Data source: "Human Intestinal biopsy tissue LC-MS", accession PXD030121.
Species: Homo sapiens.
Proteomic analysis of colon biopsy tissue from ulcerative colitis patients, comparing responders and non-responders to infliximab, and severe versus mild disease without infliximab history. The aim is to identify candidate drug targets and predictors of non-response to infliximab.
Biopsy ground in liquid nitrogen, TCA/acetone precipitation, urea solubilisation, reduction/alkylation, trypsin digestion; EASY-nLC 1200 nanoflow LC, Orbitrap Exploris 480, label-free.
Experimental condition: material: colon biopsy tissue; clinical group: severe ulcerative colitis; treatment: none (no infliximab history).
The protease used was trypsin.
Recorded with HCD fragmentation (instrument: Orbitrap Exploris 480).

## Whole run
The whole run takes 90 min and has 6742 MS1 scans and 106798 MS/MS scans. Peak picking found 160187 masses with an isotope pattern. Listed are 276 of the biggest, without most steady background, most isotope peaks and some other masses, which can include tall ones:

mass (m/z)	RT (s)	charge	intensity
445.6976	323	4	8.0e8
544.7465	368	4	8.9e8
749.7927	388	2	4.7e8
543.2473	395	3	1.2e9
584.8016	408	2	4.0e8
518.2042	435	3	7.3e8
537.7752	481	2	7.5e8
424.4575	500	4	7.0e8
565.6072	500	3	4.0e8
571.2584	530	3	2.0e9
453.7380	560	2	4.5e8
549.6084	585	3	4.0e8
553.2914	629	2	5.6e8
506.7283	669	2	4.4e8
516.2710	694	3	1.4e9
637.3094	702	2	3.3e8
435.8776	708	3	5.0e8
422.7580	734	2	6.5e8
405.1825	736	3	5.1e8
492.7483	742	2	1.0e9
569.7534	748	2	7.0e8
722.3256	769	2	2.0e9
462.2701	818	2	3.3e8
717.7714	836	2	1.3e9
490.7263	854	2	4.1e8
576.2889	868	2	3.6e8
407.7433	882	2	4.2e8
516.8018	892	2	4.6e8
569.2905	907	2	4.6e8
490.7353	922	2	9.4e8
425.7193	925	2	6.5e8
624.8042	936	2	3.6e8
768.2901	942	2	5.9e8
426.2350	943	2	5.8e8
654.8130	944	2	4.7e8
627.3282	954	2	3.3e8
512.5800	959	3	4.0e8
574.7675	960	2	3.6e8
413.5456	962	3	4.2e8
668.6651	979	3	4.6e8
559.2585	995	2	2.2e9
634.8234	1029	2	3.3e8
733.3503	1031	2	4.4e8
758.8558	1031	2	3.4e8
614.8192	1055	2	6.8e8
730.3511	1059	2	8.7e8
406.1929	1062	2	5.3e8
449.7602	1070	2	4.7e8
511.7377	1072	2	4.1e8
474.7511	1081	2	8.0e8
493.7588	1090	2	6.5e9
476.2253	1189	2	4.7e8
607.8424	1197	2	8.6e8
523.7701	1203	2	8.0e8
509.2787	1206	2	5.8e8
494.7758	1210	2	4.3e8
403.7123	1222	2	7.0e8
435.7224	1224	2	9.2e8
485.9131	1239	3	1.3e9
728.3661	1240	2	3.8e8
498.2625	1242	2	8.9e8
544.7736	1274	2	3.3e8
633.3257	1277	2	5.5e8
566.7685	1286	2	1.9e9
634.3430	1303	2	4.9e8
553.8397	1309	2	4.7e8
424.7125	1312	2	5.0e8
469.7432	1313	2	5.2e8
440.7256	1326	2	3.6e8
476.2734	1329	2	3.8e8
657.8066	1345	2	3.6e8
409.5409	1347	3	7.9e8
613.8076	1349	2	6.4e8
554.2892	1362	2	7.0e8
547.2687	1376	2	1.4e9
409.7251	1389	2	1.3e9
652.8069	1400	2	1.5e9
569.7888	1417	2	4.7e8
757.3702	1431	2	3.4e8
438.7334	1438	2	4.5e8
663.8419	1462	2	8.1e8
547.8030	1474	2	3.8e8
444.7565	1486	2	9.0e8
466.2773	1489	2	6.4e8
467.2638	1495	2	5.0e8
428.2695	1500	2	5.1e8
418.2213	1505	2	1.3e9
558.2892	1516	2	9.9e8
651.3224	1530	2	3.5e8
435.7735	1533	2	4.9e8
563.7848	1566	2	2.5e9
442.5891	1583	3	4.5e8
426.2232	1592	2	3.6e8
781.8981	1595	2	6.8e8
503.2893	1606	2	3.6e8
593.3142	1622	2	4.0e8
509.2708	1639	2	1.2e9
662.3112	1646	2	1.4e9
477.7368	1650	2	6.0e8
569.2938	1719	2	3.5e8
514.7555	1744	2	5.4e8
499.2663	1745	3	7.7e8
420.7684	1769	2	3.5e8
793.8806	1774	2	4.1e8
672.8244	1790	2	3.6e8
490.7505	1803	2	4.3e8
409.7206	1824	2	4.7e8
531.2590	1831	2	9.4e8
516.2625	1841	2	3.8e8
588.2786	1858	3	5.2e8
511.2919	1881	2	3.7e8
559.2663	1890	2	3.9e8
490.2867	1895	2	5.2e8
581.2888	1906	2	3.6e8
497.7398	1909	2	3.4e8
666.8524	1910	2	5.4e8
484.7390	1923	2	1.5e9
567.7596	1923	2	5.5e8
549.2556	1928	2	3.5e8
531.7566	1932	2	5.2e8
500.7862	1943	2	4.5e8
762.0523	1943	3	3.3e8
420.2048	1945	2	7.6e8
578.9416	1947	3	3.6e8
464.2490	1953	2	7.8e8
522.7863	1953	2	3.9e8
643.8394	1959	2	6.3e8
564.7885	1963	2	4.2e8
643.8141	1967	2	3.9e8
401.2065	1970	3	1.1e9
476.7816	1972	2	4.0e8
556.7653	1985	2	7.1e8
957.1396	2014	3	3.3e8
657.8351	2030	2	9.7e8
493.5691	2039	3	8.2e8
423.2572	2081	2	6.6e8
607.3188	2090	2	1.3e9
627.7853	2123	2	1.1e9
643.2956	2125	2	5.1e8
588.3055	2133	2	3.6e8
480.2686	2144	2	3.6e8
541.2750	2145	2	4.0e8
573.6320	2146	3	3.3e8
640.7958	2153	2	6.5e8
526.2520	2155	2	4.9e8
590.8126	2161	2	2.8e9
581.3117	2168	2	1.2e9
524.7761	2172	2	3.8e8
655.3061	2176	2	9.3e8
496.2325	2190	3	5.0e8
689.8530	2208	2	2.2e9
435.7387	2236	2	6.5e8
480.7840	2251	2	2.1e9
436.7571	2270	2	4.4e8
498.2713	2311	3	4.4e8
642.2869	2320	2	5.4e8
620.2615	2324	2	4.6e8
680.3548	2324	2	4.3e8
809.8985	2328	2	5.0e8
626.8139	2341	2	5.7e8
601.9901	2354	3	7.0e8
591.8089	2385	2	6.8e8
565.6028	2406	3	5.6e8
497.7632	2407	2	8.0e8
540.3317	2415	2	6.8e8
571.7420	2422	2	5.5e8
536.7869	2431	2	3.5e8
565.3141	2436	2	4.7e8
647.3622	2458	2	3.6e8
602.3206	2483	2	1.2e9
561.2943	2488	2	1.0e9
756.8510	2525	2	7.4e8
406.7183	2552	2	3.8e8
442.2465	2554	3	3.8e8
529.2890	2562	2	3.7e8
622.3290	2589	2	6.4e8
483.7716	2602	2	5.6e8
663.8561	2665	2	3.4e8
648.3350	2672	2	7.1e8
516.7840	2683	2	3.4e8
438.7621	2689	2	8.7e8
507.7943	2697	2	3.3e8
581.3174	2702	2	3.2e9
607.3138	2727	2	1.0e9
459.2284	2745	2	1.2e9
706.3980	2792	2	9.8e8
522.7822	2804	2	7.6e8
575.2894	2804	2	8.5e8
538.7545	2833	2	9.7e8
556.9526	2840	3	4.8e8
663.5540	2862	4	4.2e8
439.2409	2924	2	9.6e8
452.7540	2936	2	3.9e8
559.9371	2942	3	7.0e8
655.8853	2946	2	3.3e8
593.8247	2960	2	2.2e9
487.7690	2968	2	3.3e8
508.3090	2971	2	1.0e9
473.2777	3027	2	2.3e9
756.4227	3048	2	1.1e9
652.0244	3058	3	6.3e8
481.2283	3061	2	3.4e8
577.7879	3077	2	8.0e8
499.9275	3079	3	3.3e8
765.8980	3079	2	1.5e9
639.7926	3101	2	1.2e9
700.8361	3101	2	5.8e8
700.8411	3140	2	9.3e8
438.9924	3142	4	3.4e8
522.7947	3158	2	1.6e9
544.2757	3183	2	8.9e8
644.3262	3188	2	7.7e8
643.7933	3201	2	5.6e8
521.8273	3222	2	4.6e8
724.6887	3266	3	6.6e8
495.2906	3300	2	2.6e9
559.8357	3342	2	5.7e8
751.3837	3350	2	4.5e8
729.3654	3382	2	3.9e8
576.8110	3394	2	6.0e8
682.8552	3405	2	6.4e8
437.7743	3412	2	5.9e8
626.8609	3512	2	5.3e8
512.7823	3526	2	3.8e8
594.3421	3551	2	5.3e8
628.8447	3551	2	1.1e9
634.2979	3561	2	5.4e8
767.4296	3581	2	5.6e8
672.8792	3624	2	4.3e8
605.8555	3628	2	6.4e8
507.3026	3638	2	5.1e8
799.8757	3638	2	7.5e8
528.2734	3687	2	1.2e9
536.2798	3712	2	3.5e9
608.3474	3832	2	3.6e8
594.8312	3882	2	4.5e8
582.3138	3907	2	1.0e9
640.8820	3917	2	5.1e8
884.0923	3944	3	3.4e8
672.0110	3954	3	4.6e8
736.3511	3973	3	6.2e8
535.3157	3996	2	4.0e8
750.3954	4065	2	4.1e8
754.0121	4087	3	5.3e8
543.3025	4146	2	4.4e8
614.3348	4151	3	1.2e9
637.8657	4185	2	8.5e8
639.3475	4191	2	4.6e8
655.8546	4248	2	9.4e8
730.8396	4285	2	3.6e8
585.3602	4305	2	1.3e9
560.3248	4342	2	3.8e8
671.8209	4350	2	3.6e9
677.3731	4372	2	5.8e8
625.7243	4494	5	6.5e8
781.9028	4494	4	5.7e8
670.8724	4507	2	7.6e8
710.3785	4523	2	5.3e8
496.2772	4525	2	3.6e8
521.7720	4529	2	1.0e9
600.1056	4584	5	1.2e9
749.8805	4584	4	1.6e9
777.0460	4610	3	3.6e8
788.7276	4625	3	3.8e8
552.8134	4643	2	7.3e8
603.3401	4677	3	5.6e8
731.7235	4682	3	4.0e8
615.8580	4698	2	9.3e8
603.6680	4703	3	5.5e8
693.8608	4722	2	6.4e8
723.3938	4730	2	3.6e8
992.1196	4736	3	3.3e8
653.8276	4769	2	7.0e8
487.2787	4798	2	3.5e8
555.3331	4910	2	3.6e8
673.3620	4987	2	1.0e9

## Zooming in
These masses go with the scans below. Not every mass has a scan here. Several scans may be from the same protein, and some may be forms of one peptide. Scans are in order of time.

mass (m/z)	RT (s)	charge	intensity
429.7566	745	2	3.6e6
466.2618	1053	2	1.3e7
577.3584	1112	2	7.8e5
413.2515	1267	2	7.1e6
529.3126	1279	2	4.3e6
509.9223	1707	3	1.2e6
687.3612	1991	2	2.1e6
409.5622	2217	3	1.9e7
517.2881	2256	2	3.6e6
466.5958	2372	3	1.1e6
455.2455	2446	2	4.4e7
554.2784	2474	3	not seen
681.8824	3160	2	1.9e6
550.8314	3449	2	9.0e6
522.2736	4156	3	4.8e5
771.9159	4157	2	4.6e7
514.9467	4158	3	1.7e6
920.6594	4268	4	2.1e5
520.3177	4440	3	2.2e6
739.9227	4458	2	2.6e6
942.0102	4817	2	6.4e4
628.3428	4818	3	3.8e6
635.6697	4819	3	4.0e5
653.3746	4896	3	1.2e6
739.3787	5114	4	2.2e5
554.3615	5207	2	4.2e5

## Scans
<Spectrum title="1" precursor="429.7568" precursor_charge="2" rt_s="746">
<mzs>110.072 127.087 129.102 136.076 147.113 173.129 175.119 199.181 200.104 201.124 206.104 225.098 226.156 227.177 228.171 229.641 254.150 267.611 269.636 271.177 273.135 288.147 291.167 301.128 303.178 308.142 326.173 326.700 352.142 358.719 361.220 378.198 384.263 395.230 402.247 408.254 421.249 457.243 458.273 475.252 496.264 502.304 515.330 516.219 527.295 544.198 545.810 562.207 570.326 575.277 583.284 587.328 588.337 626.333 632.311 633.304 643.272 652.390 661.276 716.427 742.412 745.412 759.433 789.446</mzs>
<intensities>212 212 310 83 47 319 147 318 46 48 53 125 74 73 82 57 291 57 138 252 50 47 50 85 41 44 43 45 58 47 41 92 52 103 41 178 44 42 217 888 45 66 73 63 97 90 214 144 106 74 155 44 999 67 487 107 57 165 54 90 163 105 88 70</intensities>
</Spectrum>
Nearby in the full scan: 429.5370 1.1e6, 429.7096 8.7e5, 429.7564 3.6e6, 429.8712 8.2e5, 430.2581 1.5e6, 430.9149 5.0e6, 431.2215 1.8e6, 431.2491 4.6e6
Peaks accounted for: 147.11 = y1 +K | 291.17 = y3 +GS | 378.20 = y4 +S | 475.25 = y5 +P | 588.34 = y6 +L | 759.43 = y7 +K[Carbamyl] | 271.18 = b2 +VK[Carbamyl] | 384.26 = b3 +L | 129.10 = y1-18 | 457.24 = y5-18 | 570.33 = y6-18 | 742.41 = y7-17 | 254.15 = b2-17
Putative IDs:
1) VK[Carbamyl]LPSGSK 0.80
2) [Carbamyl]-VKLPSGSK 0.10
From: Large ribosomal subunit protein uL2 (RPL8, P62917)

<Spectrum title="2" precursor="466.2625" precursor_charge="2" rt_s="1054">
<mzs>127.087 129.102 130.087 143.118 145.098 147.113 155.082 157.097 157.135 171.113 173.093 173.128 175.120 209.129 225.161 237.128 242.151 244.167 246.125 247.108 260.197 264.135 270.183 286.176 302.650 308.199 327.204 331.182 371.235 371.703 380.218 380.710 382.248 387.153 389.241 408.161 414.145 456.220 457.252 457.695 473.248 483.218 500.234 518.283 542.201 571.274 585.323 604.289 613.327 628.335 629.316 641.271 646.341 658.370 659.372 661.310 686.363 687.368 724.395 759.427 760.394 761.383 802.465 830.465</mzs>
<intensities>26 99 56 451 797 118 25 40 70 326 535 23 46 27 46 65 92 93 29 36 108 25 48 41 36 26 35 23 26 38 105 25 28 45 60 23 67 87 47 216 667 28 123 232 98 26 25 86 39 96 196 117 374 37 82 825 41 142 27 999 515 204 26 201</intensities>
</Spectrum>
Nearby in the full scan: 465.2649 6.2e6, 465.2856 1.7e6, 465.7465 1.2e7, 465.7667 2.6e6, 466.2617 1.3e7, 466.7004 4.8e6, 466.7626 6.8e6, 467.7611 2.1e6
Peaks accounted for: 147.11 = y1 +K | 260.20 = y2 +I | 389.24 = y3 +E | 518.28 = y4 +E | 646.34 = y5 +Q | 759.43 = y6 +L | 380.22 = y6(2+) | 830.47 = y7 +A | 173.09 = b2 +TA | 286.18 = b3 +L | 129.10 = y1-18 | 130.09 = y1-17 | 628.34 = y5-18 | 629.32 = y5-17 | 371.70 = y6-17(2+) | 155.08 = b2-18 | 145.10 = a2 | 457.25 = precursor-18(2+) | 242.15 = int. LQ | 387.15 = int. QEE | 500.23 = int. LQEE
Putative IDs:
1) TALQEEIK 0.90
From: Ras GTPase-activating-like protein IQGAP1 (IQGAP1, P46940) (or a close relative)
Apparently also in the isolation window: GIVGM[Oxidation]PGQR [z=2] - 171.11 = b2 | 175.12 = y1 | 270.18 = b3 | 327.20 = b4 | 604.29 = y5 | 661.31 = y6

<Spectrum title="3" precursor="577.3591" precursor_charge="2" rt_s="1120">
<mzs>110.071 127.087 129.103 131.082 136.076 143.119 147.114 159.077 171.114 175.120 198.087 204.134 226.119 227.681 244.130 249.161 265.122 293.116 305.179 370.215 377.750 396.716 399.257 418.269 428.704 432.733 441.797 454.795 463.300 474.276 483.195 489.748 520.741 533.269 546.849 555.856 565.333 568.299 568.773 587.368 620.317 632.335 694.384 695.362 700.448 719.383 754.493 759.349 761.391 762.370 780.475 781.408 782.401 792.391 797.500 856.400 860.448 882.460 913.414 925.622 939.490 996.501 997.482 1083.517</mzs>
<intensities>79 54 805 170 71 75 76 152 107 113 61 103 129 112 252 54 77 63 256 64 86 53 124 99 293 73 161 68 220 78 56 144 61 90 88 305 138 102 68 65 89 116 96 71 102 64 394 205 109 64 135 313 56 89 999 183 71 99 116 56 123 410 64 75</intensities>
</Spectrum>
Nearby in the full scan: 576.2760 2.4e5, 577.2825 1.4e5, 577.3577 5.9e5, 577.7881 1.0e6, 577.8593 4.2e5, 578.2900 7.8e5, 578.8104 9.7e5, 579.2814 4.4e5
Peaks accounted for: 175.12 = y1 +R | 474.28 = y4 +K[Carbamyl]AG | 587.37 = y5 +L | 700.45 = y6 +I | 797.50 = y7 +P | 399.26 = y7(2+) | 463.30 = y8(2+) +K | 780.48 = y7-17 | 454.80 = y8-17(2+)
Putative IDs:
1) IDKPILK[Carbamyl]AGR 0.80
From: Large ribosomal subunit protein uL2 (RPL8, P62917), if the peptide is right

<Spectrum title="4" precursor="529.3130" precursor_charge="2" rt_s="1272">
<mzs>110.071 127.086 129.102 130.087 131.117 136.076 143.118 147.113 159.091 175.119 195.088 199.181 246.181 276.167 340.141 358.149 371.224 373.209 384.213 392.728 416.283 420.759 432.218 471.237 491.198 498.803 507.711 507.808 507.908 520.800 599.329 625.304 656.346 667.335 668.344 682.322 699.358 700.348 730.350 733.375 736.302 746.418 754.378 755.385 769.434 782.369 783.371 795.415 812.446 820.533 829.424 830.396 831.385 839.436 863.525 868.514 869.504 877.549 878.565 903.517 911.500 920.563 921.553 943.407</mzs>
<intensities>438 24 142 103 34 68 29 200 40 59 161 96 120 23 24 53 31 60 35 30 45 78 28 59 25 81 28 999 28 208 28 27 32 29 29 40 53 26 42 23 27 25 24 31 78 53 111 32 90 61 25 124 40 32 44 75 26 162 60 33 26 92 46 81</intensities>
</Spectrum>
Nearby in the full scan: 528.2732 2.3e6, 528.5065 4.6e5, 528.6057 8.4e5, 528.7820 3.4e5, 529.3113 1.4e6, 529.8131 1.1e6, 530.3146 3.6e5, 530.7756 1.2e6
Peaks accounted for: 147.11 = y1 +K | 246.18 = y2 +V | 416.28 = y4 +GI | 863.53 = y7 +YIK[Carbamyl] | 920.56 = y8 +G | 195.09 = b2 +HG | 358.15 = b3 +Y | 471.24 = b4 +I | 699.36 = b6 +K[Carbamyl]G | 812.45 = b7 +I | 911.50 = b8 +V | 129.10 = y1-18 | 130.09 = y1-17 | 903.52 = y8-17 | 340.14 = b3-18 | 625.30 = b5-17 | 682.32 = b6-17 | 795.42 = b7-17 | 520.80 = precursor-17(2+) | 110.07 = imm. H | 136.08 = imm. Y
Putative IDs:
1) HGYIK[Carbamyl]GIVK 0.90
From: Large ribosomal subunit protein uL2 (RPL8, P62917)

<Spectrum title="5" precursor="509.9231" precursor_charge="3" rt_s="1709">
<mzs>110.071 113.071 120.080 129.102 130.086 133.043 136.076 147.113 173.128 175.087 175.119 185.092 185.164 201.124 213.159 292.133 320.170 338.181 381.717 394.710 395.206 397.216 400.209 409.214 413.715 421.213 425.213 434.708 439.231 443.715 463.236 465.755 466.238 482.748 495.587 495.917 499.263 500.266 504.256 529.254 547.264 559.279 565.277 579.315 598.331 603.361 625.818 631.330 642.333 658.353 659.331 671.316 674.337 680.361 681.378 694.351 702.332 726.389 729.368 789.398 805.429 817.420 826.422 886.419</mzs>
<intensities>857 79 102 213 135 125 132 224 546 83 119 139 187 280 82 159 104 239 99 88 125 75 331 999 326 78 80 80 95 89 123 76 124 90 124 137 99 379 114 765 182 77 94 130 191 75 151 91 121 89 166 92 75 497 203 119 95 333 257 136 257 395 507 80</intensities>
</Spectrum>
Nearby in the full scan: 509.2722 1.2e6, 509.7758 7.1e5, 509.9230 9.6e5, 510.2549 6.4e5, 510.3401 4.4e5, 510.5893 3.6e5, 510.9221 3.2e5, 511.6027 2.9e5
Peaks accounted for: 175.12 = y1 +R | 529.25 = y4 +PC[Carbamidomethyl]P | 642.33 = y5 +I | 729.37 = y6 +S | 826.42 = y7 +P | 413.72 = y7(2+) | 625.82 = y11(2+) | 694.35 = y12(2+) +H | 463.24 = y12(3+) | 565.28 = b5 | 702.33 = b6 +H | 886.42 = b8 +PS | 443.72 = b8(2+) | 547.26 = b5-18 | 434.71 = b8-18(2+) | 113.07 = a1 | 674.34 = a6 | 320.17 = int. SLH-18 | 338.18 = int. SLH | 425.21 = int. HSSL | 110.07 = imm. H | 133.04 = imm. C(cam)
Putative IDs:
1) [Carbamyl]-PHSSLHPSIPC[Carbamidomethyl]PR 0.90
From: Stimulator of interferon genes protein (STING1, Q86WV6)

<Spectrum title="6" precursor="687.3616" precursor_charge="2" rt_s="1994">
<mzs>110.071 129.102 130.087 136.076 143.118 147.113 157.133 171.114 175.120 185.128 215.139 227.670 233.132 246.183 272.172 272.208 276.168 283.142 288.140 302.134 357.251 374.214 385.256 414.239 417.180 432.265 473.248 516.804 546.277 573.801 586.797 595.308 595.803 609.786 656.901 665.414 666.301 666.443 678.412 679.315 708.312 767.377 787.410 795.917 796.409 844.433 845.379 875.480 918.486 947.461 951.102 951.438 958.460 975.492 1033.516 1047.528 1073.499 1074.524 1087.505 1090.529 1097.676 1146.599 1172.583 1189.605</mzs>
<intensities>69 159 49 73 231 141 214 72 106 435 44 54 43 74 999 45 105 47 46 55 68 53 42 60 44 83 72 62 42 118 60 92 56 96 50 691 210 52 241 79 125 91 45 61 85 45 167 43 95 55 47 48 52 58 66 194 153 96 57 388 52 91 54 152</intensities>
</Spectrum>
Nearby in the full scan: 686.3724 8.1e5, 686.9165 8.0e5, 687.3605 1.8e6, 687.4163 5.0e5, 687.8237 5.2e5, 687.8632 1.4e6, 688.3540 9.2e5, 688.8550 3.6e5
Peaks accounted for: 147.11 = y1 +K | 246.18 = y2 +V | 432.27 = y3 +W | 918.49 = y7 | 1033.52 = y8 +D | 1090.53 = y9 +G | 1189.61 = y10 +V | 595.31 = y10(2+) | 185.13 = b2 +LA | 129.10 = y1-18 | 130.09 = y1-17 | 787.41 = y6-17 | 1073.50 = y9-17 | 1172.58 = y10-17 | 586.80 = y10-17(2+) | 157.13 = a2
Putative IDs:
1) LAVGDNNSK[Carbamyl]WVK 0.85
From: Ras GTPase-activating-like protein IQGAP1 (IQGAP1, P46940)

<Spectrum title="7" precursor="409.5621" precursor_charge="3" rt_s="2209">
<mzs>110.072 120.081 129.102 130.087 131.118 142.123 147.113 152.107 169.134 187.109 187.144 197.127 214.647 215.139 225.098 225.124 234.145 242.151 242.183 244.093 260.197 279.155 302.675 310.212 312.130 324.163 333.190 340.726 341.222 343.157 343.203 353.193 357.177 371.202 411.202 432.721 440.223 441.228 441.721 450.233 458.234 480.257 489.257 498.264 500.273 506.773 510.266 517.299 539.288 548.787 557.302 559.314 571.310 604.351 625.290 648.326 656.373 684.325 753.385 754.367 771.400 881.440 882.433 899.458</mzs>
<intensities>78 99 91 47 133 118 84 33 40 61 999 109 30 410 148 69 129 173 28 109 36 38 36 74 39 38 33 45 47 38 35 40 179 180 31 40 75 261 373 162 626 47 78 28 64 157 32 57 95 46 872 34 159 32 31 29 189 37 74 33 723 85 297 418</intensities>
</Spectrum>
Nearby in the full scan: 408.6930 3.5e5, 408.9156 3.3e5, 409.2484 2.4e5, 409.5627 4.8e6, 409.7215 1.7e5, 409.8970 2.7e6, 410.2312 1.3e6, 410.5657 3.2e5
Peaks accounted for: 147.11 = y1 +K | 234.15 = y2 +S | 371.20 = y3 +H | 458.23 = y4 +S | 557.30 = y5 +V | 279.16 = y5(2+) | 656.37 = y6 +V | 771.40 = y7 +D | 899.46 = y8 +Q | 450.23 = y8(2+) | 506.77 = y9(2+) +L | 215.14 = b2 +IT | 571.31 = b5 +LQD | 129.10 = y1-18 | 130.09 = y1-17 | 353.19 = y3-18 | 440.22 = y4-18 | 539.29 = y5-18 | 753.39 = y7-18 | 754.37 = y7-17 | 881.44 = y8-18 | 882.43 = y8-17 | 441.23 = y8-18(2+) | 441.72 = y8-17(2+) | 498.26 = y9-17(2+) | 548.79 = y10-17(2+) | 197.13 = b2-18 | 310.21 = b3-18 | 187.14 = a2 | 187.11 = int. VS | 225.10 = int. SH | 242.15 = int. LQ | 244.09 = int. QD | 312.13 = int. SHS | 357.18 = int. LQD | 411.20 = int. VSHS | 110.07 = imm. H
Putative IDs:
1) ITLQDVVSHSK 0.99
From: Ras GTPase-activating-like protein IQGAP1 (IQGAP1, P46940)

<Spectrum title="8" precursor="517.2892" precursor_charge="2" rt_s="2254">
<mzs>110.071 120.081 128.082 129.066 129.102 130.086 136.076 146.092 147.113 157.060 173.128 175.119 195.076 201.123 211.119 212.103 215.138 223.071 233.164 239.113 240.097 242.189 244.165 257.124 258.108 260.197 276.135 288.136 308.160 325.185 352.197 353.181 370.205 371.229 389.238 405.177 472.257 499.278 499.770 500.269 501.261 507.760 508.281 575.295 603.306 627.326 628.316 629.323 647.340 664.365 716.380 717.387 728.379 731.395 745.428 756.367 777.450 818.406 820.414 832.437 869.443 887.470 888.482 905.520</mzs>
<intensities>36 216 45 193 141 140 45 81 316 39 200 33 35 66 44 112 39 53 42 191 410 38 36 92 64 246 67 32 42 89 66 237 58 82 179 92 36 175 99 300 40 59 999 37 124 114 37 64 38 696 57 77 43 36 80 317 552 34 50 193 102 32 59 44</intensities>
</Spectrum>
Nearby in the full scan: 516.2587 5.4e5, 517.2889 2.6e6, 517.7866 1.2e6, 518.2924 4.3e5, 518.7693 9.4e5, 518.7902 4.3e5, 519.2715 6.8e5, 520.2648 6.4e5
Peaks accounted for: 147.11 = y1 +K | 260.20 = y2 +L | 389.24 = y3 +E | 664.37 = y5 +FQ | 777.45 = y6 +L | 257.12 = b2 +QQ | 370.21 = b3 +L | 887.47 = b7 | 129.10 = y1-18 | 130.09 = y1-17 | 371.23 = y3-18 | 500.27 = y4-17 | 647.34 = y5-17 | 888.48 = y7-17 | 239.11 = b2-18 | 240.10 = b2-17 | 352.20 = b3-18 | 353.18 = b3-17 | 627.33 = b5-18 | 628.32 = b5-17 | 756.37 = b6-18 | 869.44 = b7-18 | 508.28 = precursor-18(2+) | 258.11 = int. QE | 276.14 = int. FQ | 405.18 = int. FQE | 120.08 = imm. F
Putative IDs:
1) QQLFQELK 0.95
From: Chaperone Ric-8A (RIC8A, Q9NPQ8)

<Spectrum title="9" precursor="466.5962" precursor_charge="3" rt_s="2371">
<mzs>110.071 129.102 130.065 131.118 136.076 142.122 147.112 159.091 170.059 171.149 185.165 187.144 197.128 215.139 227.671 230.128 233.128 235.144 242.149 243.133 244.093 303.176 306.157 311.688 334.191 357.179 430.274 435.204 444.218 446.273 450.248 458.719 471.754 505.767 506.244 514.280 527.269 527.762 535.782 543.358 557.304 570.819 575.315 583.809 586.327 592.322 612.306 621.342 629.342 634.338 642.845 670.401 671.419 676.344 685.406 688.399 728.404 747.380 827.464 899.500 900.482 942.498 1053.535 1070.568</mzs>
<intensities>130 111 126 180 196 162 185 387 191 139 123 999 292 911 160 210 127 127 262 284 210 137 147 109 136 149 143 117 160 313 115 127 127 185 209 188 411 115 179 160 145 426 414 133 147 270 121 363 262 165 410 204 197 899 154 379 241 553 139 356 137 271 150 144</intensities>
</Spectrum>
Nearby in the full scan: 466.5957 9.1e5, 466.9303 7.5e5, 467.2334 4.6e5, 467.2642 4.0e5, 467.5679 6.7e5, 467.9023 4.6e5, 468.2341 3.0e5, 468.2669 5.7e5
Compared with scan 7, the neutral mass is about 171.10 Da heavier. Shared peaks include that scan's b2 and y1. Shifted by that mass: that scan's y4 to 629.34 (y5 here), y5 to 728.40 (y6 here), y6 to 827.46 (y7 here), y7 to 942.50 (y8 here), y8 to 1070.57 (y9 here).
Peaks accounted for: 147.11 = y1 +K | 629.34 = y5 | 728.40 = y6 +V | 827.46 = y7 +V | 942.50 = y8 +D | 471.75 = y8(2+) | 1070.57 = y9 +Q | 535.78 = y9(2+) | 592.32 = y10(2+) +L | 642.85 = y11(2+) +T | 215.14 = b2 +IT | 129.10 = y1-18 | 612.31 = y5-17 | 1053.54 = y9-17 | 527.27 = y9-17(2+) | 583.81 = y10-17(2+) | 634.34 = y11-17(2+) | 197.13 = b2-18 | 187.14 = a2 | 357.18 = int. LQD | 110.07 = imm. H
Putative IDs:
1) ITLQDVVSHSK[Carbamyl]K 0.90
From: Ras GTPase-activating-like protein IQGAP1 (IQGAP1, P46940)

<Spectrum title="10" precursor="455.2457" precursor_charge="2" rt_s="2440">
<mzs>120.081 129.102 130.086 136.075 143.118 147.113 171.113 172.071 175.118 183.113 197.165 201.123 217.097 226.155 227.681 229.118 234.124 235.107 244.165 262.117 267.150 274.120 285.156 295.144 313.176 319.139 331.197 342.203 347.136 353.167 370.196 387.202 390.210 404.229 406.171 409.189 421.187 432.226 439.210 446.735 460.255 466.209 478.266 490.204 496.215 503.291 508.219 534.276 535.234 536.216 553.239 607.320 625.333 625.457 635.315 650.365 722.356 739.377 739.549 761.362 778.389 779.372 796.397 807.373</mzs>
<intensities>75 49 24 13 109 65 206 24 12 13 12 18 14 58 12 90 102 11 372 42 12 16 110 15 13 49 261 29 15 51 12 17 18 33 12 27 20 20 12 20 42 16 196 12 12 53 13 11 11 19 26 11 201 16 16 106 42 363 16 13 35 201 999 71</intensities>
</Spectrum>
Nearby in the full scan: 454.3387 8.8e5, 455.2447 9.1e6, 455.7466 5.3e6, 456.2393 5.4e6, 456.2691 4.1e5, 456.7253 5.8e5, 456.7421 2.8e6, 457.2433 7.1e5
Peaks accounted for: 147.11 = y1 +K | 244.17 = y2 +P | 331.20 = y3 +S | 478.27 = y4 +F | 625.33 = y5 +F | 739.38 = y6 +N | 370.20 = y6(2+) | 796.40 = y7 +G | 171.11 = b2 +LG | 285.16 = b3 +N | 432.23 = b4 +F | 129.10 = y1-18 | 130.09 = y1-17 | 226.16 = y2-18 | 460.26 = y4-18 | 607.32 = y5-18 | 722.36 = y6-17 | 778.39 = y7-18 | 779.37 = y7-17 | 143.12 = a2 | 404.23 = a4 | 446.74 = precursor-17(2+) | 172.07 = int. GN | 217.10 = int. FS-18 | 234.12 = int. NF-28 | 235.11 = int. FS | 262.12 = int. NF | 267.15 = int. FF-28 | 295.14 = int. FF | 319.14 = int. GNF | 409.19 = int. NFF | 466.21 = int. GNFF | 496.22 = int. NFFS | 120.08 = imm. F
Putative IDs:
1) LGNFFSPK 0.99
From: Ras GTPase-activating-like protein IQGAP1 (IQGAP1, P46940)

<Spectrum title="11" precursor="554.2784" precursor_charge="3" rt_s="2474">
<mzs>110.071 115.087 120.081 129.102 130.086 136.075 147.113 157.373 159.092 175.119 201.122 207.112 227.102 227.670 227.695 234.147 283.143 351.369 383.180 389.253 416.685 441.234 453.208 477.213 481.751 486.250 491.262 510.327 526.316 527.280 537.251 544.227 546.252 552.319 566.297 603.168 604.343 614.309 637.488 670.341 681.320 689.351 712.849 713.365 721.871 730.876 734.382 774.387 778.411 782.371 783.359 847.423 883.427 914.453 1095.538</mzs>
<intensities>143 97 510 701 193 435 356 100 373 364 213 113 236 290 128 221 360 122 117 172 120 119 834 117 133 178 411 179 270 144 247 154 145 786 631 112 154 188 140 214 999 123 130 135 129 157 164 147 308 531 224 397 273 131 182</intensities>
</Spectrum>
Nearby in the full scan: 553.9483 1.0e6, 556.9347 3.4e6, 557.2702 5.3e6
Peaks accounted for: 175.12 = y1 +R | 453.21 = y3 +YD | 566.30 = y4 +I | 681.32 = y5 +D | 782.37 = y6 +T | 883.43 = y7 +T | 389.25 = b3 +KIF | 552.32 = b4 +Y | 778.41 = b6 +PE | 1095.54 = b9 +TTD | 383.18 = y6-17(2+) | 546.25 = y9-18(2+) | 481.75 = b8-18(2+) | 227.10 = int. PE | 544.23 = int. PETTD | 120.08 = imm. F | 136.08 = imm. Y
Putative IDs:
1) KIFYPETTDIYDR 0.99
From: Ras GTPase-activating-like protein IQGAP1 (IQGAP1, P46940)

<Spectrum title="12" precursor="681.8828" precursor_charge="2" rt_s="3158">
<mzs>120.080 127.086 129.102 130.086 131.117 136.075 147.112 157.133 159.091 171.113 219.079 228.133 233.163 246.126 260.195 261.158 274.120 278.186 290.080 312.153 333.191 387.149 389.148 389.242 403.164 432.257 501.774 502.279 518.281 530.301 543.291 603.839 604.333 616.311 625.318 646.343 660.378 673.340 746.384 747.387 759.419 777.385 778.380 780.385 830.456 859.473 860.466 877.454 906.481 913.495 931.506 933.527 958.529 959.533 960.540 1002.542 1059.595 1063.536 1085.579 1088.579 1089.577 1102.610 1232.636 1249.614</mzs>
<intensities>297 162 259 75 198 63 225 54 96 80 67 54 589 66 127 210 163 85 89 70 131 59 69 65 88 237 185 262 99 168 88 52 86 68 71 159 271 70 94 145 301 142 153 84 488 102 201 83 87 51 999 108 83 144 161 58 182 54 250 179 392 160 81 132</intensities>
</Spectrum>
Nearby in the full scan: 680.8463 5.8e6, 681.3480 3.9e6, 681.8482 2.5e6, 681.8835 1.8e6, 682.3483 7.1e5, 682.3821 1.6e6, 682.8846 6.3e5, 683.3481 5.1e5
Compared with scan 2, the neutral mass is about 431.24 Da heavier. The peaks in common include that scan's y1, y2, y3, y4, y5, y6 and y7.
Peaks accounted for: 147.11 = y1 +K | 260.20 = y2 +I | 389.24 = y3 +E | 518.28 = y4 +E | 646.34 = y5 +Q | 759.42 = y6 +L | 830.46 = y7 +A | 931.51 = y8 +T | 1102.61 = y9 +K[Carbamyl] | 261.16 = b2 +LF | 432.26 = b3 +K[Carbamyl] | 129.10 = y1-18 | 130.09 = y1-17 | 913.50 = y8-18 | 1232.64 = y10-17 | 1085.58 = b9-18 | 543.29 = b9-18(2+) | 233.16 = a2 | 387.15 = int. QEE | 120.08 = imm. F
Putative IDs:
1) LFK[Carbamyl]TALQEEIK 0.90
From: Ras GTPase-activating-like protein IQGAP1 (IQGAP1, P46940) (or a close relative)

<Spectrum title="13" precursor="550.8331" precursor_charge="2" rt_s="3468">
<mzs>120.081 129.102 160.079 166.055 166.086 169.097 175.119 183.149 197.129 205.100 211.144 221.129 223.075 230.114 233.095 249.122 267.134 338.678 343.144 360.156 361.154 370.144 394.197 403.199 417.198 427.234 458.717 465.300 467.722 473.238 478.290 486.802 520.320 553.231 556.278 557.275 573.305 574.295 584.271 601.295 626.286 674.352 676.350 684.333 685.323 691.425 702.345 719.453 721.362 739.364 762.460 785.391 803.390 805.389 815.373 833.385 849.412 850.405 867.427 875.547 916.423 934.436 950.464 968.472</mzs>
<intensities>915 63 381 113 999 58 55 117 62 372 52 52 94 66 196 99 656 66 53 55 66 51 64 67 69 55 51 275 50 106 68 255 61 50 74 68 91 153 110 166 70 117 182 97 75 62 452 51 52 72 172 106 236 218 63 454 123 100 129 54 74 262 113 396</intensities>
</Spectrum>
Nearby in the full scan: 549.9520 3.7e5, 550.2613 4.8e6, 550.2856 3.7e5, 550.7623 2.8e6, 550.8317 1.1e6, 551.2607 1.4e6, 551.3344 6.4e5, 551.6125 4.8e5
Peaks accounted for: 175.12 = y1 +R | 520.32 = y4 +VVF | 691.43 = y5 +K[Carbamyl] | 762.46 = y6 +A | 875.55 = y7 +L | 486.80 = y8(2+) +P | 478.29 = y8-17(2+) | 120.08 = imm. F
Putative IDs:
1) GAPLAK[Carbamyl]VVFR 0.75
From: Large ribosomal subunit protein uL2 (RPL8, P62917), if the peptide is right

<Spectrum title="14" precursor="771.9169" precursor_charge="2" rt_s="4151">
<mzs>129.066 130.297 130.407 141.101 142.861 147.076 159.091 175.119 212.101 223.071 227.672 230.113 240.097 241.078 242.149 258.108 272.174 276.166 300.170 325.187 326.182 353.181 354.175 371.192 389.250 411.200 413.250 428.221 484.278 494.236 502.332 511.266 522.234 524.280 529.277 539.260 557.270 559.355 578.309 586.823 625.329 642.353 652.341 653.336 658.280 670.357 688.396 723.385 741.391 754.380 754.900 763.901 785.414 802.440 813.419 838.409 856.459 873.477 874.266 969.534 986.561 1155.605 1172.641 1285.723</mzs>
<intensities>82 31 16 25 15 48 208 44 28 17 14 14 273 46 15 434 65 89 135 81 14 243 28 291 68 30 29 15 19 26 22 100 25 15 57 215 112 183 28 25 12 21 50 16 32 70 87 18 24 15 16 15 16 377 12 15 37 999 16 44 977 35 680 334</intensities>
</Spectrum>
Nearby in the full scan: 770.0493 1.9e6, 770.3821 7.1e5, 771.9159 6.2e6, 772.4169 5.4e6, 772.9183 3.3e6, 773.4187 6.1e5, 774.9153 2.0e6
Peaks accounted for: 175.12 = y1 +R | 276.17 = y2 +T | 389.25 = y3 +I | 502.33 = y4 +L | 559.36 = y5 +G | 688.40 = y6 +E | 802.44 = y7 +N | 873.48 = y8 +A | 986.56 = y9 +L | 1172.64 = y10 +W | 586.82 = y10(2+) | 1285.72 = y11 +L | 258.11 = b2 +EQ | 371.19 = b3 +L | 557.27 = b4 +W | 670.36 = b5 +L | 741.39 = b6 +A | 785.41 = y7-17 | 969.53 = y9-17 | 1155.61 = y10-17 | 578.31 = y10-17(2+) | 240.10 = b2-18 | 241.08 = b2-17 | 353.18 = b3-18 | 539.26 = b4-18 | 652.34 = b5-18 | 723.39 = b6-18 | 838.41 = b7-17 | 230.11 = a2 | 529.28 = a4 | 242.15 = int. QL | 272.17 = int. LW-28 | 300.17 = int. LW | 413.25 = int. LWL | 159.09 = imm. W
Putative IDs:
1) EQLWLANEGLITR 0.99
From: Ras GTPase-activating-like protein IQGAP1 (IQGAP1, P46940)

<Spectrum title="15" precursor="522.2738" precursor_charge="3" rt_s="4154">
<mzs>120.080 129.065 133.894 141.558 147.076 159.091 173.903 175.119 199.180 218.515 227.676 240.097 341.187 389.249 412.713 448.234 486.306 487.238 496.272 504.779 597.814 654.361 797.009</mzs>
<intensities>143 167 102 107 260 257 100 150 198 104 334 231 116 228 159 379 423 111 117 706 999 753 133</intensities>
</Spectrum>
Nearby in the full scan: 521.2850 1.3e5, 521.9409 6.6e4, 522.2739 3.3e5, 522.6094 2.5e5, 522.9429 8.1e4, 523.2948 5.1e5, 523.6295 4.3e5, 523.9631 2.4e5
Compared with scan 14, this peptide measures about 21.98 Da heavier. Recurring here: scan 14's y1 and y3. Moved by the same mass, divided by the ion's charge: scan 14's y10(2+) to 597.81.
Peaks accounted for: 175.12 = y1 +R | 389.25 = y3 +IT | 412.71 = y7(2+) | 448.23 = y8(2+) +A | 504.78 = y9(2+) +L | 597.81 = y10(2+) +W | 654.36 = y11(2+) +L | 240.10 = b2-18 | 159.09 = imm. W
Putative IDs:
1) EQLWLANEGLITR and a sodium ion in place of a proton (+21.982 Da), position not fixed by the fragments 0.90
From: Ras GTPase-activating-like protein IQGAP1 (IQGAP1, P46940)

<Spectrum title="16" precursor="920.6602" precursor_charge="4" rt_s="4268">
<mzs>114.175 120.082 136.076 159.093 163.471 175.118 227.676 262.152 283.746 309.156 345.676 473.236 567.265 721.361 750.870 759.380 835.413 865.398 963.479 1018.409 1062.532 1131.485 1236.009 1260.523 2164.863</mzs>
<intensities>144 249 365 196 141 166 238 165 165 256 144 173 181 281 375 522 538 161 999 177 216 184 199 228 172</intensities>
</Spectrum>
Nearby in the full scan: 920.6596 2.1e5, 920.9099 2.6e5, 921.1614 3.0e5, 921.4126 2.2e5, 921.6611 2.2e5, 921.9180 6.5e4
Peaks accounted for: 175.12 = y1 +R | 262.15 = y2 +S | 721.36 = y6 | 835.41 = y7 +N | 963.48 = y8 +Q | 1062.53 = y9 +V | 759.38 = y13(2+) | 1018.41 = b8 | 1131.49 = b9 +L | 1260.52 = b10 +E | 1236.01 = b21(2+) | 309.16 = y5-17(2+) | 473.24 = y8-18(2+) | 750.87 = y13-17(2+) | 120.08 = imm. F | 136.08 = imm. Y | 159.09 = imm. W
Putative IDs:
1) GGYYYYHNLETQEGGWDEPPNFVQNSMQLSR 0.90
From: Ras GTPase-activating-like protein IQGAP1 (IQGAP1, P46940)

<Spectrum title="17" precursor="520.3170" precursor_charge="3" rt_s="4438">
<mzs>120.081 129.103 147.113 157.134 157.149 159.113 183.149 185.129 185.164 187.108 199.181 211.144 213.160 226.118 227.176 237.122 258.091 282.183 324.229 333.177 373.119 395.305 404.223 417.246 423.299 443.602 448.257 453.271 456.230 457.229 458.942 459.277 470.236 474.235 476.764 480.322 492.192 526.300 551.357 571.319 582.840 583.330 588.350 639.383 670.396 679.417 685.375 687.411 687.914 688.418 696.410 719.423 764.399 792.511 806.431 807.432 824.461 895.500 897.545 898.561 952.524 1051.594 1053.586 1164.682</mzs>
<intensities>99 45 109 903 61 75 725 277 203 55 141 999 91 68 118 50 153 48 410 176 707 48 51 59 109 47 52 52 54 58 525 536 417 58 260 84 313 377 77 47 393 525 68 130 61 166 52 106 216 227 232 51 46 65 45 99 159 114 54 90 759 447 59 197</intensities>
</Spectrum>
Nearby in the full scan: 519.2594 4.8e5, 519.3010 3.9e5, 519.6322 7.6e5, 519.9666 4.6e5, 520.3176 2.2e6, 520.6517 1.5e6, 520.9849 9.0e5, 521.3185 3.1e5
Peaks accounted for: 147.11 = y1 +K | 333.18 = y3 +AD | 470.24 = y4 +H | 583.33 = y5 +I | 696.41 = y6 +L | 824.46 = y7 +Q | 895.50 = y8 +A | 448.26 = y8(2+) | 952.52 = y9 +G | 476.76 = y9(2+) | 1051.59 = y10 +V | 526.30 = y10(2+) | 1164.68 = y11 +I | 582.84 = y11(2+) | 639.38 = y12(2+) +L | 687.91 = y13(2+) +P | 458.94 = y13(3+) | 185.13 = b2 +AL | 282.18 = b3 +P | 129.10 = y1-18 | 807.43 = y7-17 | 404.22 = y7-17(2+) | 157.13 = a2 | 183.15 = int. LP-28 | 185.16 = int. IV-28 | 199.18 = int. LI-28 | 211.14 = int. LP | 213.16 = int. IV | 227.18 = int. LI | 324.23 = int. LPL | 423.30 = int. PLIV | 480.32 = int. PLIVG | 551.36 = int. PLIVGA | 459.28 = y13(3+) isotope | 688.42 = y13(2+) isotope
Putative IDs:
1) ALPLIVGAQLIHADK 0.99
From: Heterochromatin protein 1-binding protein 3 (HP1BP3, Q5SSJ5)

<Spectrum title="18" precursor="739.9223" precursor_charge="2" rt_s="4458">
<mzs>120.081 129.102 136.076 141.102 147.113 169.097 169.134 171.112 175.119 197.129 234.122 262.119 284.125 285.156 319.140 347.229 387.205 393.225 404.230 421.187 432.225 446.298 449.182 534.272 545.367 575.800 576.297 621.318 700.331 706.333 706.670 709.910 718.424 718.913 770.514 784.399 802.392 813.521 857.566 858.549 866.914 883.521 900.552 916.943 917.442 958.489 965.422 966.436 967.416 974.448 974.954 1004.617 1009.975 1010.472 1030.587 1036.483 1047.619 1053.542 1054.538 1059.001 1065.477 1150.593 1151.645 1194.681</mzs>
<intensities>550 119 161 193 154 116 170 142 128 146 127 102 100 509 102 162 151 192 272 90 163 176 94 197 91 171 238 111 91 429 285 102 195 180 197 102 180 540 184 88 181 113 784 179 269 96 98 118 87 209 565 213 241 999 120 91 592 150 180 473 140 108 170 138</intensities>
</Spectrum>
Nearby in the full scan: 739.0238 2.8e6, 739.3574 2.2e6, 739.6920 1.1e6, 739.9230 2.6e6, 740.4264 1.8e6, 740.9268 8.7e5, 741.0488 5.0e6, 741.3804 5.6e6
Compared with scan 10, this peptide measures about 569.35 Da heavier. Shared peaks include scan 10's b2, b3, b4 and y1. Moved by the same mass: scan 10's y2 to 813.52 (y7 here), y3 to 900.55 (y8 here), y4 to 1047.62 (y9 here), y5 to 1194.68 (y10 here).
Peaks accounted for: 147.11 = y1 +K | 347.23 = y3 +SL | 446.30 = y4 +V | 545.37 = y5 +V | 813.52 = y7 +PK[Carbamyl] | 900.55 = y8 +S | 1047.62 = y9 +F | 1194.68 = y10 +F | 171.11 = b2 +LG | 285.16 = b3 +N | 432.23 = b4 +F | 129.10 = y1-18 | 883.52 = y8-17 | 1030.59 = y9-17 | 404.23 = a4 | 319.14 = int. GNF | 120.08 = imm. F
Putative IDs:
1) LGNFFSPK[Carbamyl]VVSLK 0.90
From: Ras GTPase-activating-like protein IQGAP1 (IQGAP1, P46940)

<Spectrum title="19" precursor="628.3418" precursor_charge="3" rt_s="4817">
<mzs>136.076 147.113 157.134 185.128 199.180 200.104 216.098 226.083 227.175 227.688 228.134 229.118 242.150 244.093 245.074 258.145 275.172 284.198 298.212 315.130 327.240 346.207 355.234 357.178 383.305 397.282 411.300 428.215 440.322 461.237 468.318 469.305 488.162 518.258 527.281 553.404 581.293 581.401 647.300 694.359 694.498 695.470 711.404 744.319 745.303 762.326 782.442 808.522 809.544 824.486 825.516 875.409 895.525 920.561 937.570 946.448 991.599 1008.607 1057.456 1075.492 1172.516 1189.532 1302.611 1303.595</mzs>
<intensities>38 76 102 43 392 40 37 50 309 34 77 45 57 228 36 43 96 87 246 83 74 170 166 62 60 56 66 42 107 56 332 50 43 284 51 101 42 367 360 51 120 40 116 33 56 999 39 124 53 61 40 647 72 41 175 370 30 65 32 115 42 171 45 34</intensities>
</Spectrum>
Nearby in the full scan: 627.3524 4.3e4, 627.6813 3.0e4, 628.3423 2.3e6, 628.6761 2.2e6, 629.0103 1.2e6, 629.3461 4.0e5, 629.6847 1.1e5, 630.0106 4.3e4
Peaks accounted for: 147.11 = y1 +K | 275.17 = y2 +Q | 346.21 = y3 +A | 461.24 = y4 +D | 518.26 = y5 +G | 647.30 = y6 +E | 762.33 = y7 +D | 875.41 = y8 +L | 946.45 = y9 +A | 1075.49 = y10 +E | 1189.53 = y11 +N | 1302.61 = y12 +I | 227.18 = b2 +IL | 298.21 = b3 +A | 411.30 = b4 +I | 468.32 = b5 +G | 581.40 = b6 +L | 808.52 = b8 +IN | 937.57 = b9 +E | 1008.61 = b10 +A | 258.15 = y2-17 | 744.32 = y7-18 | 745.30 = y7-17 | 1172.52 = y11-17 | 199.18 = a2 | 440.32 = a5 | 553.40 = a6 | 157.13 = int. LA-28 | 185.13 = int. LA | 200.10 = int. AQ | 216.10 = int. NE-28 | 226.08 = int. NE-18 | 228.13 = int. IN | 229.12 = int. LD | 242.15 = int. AIG | 244.09 = int. NE | 245.07 = int. DE | 284.20 = int. IGL | 315.13 = int. NEA | 355.23 = int. LAIG | 357.18 = int. INE | 397.28 = int. IGLI | 428.22 = int. INEA
Putative IDs:
1) ILAIGLINEALDEGDAQK 0.99
From: Ras GTPase-activating-like protein IQGAP1 (IQGAP1, P46940)

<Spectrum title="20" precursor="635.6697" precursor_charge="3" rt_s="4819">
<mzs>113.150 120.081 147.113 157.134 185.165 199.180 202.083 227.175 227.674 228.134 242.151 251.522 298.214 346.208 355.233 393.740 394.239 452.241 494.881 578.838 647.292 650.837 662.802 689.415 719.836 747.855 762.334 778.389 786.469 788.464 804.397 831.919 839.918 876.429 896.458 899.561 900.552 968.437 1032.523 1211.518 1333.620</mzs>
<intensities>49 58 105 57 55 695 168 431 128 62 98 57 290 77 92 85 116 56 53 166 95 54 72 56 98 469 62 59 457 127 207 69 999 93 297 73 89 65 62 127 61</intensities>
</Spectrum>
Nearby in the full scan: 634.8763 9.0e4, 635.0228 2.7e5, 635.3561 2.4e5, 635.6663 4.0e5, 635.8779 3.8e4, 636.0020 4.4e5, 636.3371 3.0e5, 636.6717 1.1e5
Relative to scan 19, the neutral mass is about 21.98 Da heavier. Recurring here: scan 19's b2, b3, y1, y3 and y6. Moved by the same mass: scan 19's y9 to 968.44, y11 to 1211.52.
Peaks accounted for: 147.11 = y1 +K | 346.21 = y3 +AQ | 647.29 = y6 +EGD | 968.44 = y9 +ALD[Cation:Na] | 1211.52 = y11 +NE | 662.80 = y12(2+) +I | 747.86 = y14(2+) +GL | 804.40 = y15(2+) +I | 839.92 = y16(2+) +A | 896.46 = y17(2+) +L | 227.18 = b2 +IL | 298.21 = b3 +A | 199.18 = a2 | 228.13 = int. IN | 242.15 = int. AIG | 355.23 = int. LAIG
Putative IDs:
1) ILAIGLINEALDEGDAQK, carrying a sodium ion in place of a proton (+21.982 Da) at an undetermined site 0.90
From: Ras GTPase-activating-like protein IQGAP1 (IQGAP1, P46940)

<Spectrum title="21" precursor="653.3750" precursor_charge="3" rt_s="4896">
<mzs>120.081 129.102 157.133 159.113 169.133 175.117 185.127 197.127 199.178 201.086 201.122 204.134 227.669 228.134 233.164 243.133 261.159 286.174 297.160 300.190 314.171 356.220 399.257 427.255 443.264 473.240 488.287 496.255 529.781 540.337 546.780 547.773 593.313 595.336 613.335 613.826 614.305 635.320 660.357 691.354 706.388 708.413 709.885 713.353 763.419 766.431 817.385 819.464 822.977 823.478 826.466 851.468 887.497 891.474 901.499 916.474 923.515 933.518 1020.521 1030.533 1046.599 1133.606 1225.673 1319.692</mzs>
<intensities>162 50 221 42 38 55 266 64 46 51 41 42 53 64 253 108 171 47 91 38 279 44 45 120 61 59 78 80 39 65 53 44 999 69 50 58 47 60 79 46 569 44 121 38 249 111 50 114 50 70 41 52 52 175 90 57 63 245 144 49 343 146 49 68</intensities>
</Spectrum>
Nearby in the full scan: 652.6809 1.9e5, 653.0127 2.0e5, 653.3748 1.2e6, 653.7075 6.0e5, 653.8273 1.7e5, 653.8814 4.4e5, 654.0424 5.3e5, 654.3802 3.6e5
Peaks accounted for: 175.12 = y1 +R | 496.26 = y4 +PSH | 593.31 = y5 +P | 297.16 = y5(2+) | 706.39 = y6 +L | 763.42 = y7 +G | 891.47 = y8 +Q | 1020.52 = y9 +E | 1133.61 = y10 +L | 1319.69 = y12 +SV | 660.36 = y12(2+) | 709.89 = y13(2+) +V | 766.43 = y14(2+) +L | 822.98 = y15(2+) +L | 887.50 = y16(2+) +E | 185.13 = b2 +LA | 314.17 = b3 +E | 427.26 = b4 +L | 540.34 = b5 +L | 157.13 = a2 | 286.17 = a3 | 399.26 = a4 | 201.09 = int. AE | 243.13 = int. EL | 300.19 = int. LVS | 356.22 = int. ELL | 823.48 = y15(2+) isotope
Putative IDs:
1) LAELLVSVLEQGLPPSHR 0.99
From: Chaperone Ric-8A (RIC8A, Q9NPQ8)
Apparently also in the isolation window: FILNLPTFSVR [z=2] - 261.16 = b2 | 488.29 = b4 | 819.46 = y7 | 933.52 = y8 | 1046.60 = y9

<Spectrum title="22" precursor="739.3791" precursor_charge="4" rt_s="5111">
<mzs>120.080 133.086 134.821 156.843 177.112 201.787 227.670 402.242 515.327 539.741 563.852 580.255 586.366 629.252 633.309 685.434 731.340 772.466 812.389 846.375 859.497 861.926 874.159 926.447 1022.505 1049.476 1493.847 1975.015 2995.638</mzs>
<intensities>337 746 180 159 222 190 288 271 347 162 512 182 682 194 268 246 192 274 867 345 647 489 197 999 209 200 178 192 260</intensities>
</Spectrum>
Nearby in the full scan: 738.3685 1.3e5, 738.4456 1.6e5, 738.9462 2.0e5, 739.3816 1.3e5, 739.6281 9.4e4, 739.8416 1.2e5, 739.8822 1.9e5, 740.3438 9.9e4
Peaks accounted for: 402.24 = y3 +INR | 515.33 = y4 +L | 586.37 = y5 +A | 685.43 = y6 +V | 772.47 = y7 +S | 859.50 = y8 +S | 812.39 = b15(2+) | 861.93 = b16(2+) +V | 926.45 = b17(2+) +E
Putative IDs:
1) [Gln->pyro-Glu]-QSPEHNLTHPELSVAVEMLSSVALINR 0.90
From: Ras GTPase-activating-like protein IQGAP1 (IQGAP1, P46940)

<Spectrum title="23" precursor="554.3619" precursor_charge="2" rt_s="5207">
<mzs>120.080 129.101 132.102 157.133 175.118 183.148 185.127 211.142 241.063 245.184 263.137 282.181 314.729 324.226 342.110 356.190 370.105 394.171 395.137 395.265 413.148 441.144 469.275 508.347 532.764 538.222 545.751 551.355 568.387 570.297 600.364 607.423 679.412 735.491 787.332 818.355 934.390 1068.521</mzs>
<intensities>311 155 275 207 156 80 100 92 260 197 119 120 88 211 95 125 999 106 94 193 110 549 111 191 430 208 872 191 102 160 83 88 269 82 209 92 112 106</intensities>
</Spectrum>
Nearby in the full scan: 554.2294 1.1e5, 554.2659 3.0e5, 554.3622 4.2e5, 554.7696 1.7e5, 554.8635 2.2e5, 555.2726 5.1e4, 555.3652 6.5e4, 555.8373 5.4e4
Compared with scan 17, this peptide measures about 451.22 Da lighter. Shared peaks include that scan's b2 and b3. Moved by the same mass: that scan's y6 to 245.18 (y2 here), y10 to 600.36 (y6 here).
Peaks accounted for: 132.10 = y1 +I | 245.18 = y2 +L | 600.36 = y6 | 185.13 = b2 +AL | 282.18 = b3 +P | 395.27 = b4 +L | 508.35 = b5 +I | 607.42 = b6 +V | 735.49 = b8 +GA | 157.13 = a2
Putative IDs:
1) ALPLIVGAQLI 0.99
From: Heterochromatin protein 1-binding protein 3 (HP1BP3, Q5SSJ5)

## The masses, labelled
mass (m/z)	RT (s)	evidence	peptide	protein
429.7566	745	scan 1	VK[Carbamyl]LPSGSK (site uncertain)	RPL8
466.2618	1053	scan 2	TALQEEIK	IQGAP1 (or a close relative)
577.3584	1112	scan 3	IDKPILK[Carbamyl]AGR (uncertain)	RPL8, if the peptide is right
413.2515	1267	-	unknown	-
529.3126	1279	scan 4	HGYIK[Carbamyl]GIVK	RPL8
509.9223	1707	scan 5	[Carbamyl]-PHSSLHPSIPC[Carbamidomethyl]PR	STING1
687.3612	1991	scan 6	LAVGDNNSK[Carbamyl]WVK	IQGAP1
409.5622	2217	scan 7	ITLQDVVSHSK	IQGAP1
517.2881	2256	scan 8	QQLFQELK	RIC8A
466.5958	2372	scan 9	ITLQDVVSHSK[Carbamyl]K	IQGAP1
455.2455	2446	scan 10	LGNFFSPK	IQGAP1
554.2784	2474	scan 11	KIFYPETTDIYDR	IQGAP1
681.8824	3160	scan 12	LFK[Carbamyl]TALQEEIK	IQGAP1 (or a close relative)
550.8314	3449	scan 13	GAPLAK[Carbamyl]VVFR (uncertain)	RPL8, if the peptide is right
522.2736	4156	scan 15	EQLWLANEGLITR with a sodium ion in place of a proton (+21.982 Da) (unlocalised)	IQGAP1
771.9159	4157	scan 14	EQLWLANEGLITR	IQGAP1
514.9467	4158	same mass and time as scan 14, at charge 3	EQLWLANEGLITR	IQGAP1
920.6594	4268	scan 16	GGYYYYHNLETQEGGWDEPPNFVQNSMQLSR	IQGAP1
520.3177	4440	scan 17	ALPLIVGAQLIHADK	HP1BP3
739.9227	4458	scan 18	LGNFFSPK[Carbamyl]VVSLK	IQGAP1
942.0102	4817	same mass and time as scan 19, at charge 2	ILAIGLINEALDEGDAQK	IQGAP1
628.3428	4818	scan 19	ILAIGLINEALDEGDAQK	IQGAP1
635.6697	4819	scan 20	ILAIGLINEALDEGDAQK plus a sodium ion in place of a proton (+21.982 Da), site not determined	IQGAP1
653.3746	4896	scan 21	LAELLVSVLEQGLPPSHR	RIC8A
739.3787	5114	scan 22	[Gln->pyro-Glu]-QSPEHNLTHPELSVAVEMLSSVALINR	IQGAP1
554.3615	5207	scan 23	ALPLIVGAQLI	HP1BP3

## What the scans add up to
- Scans 1 and 4: 2 peptides of Large ribosomal subunit protein uL2 (RPL8, P62917). These scans cover residues 38-46 and 148-155 of its 257 residues. Scans 3 and 13 may belong here too.
- Scans 2, 6, 7, 9, 10, 11, 12, 14, 15, 16, 18, 19, 20 and 22: 12 peptides of Ras GTPase-activating-like protein IQGAP1 (IQGAP1, P46940). These scans cover residues 81-93, 130-142, 439-465, 539-556, 676-687, 692-722, 739-751, 925-936 and 1025-1035 of its 1657 residues. 2 of the peptides could also come from a close relative.
- Scans 8 and 21: 2 peptides of Chaperone Ric-8A (RIC8A, Q9NPQ8). These scans cover residues 46-63 and 180-187 of its 531 residues.
- Scans 17 and 23: 2 peptides of Heterochromatin protein 1-binding protein 3 (HP1BP3, Q5SSJ5). These scans cover residues 15-29 of its 553 residues.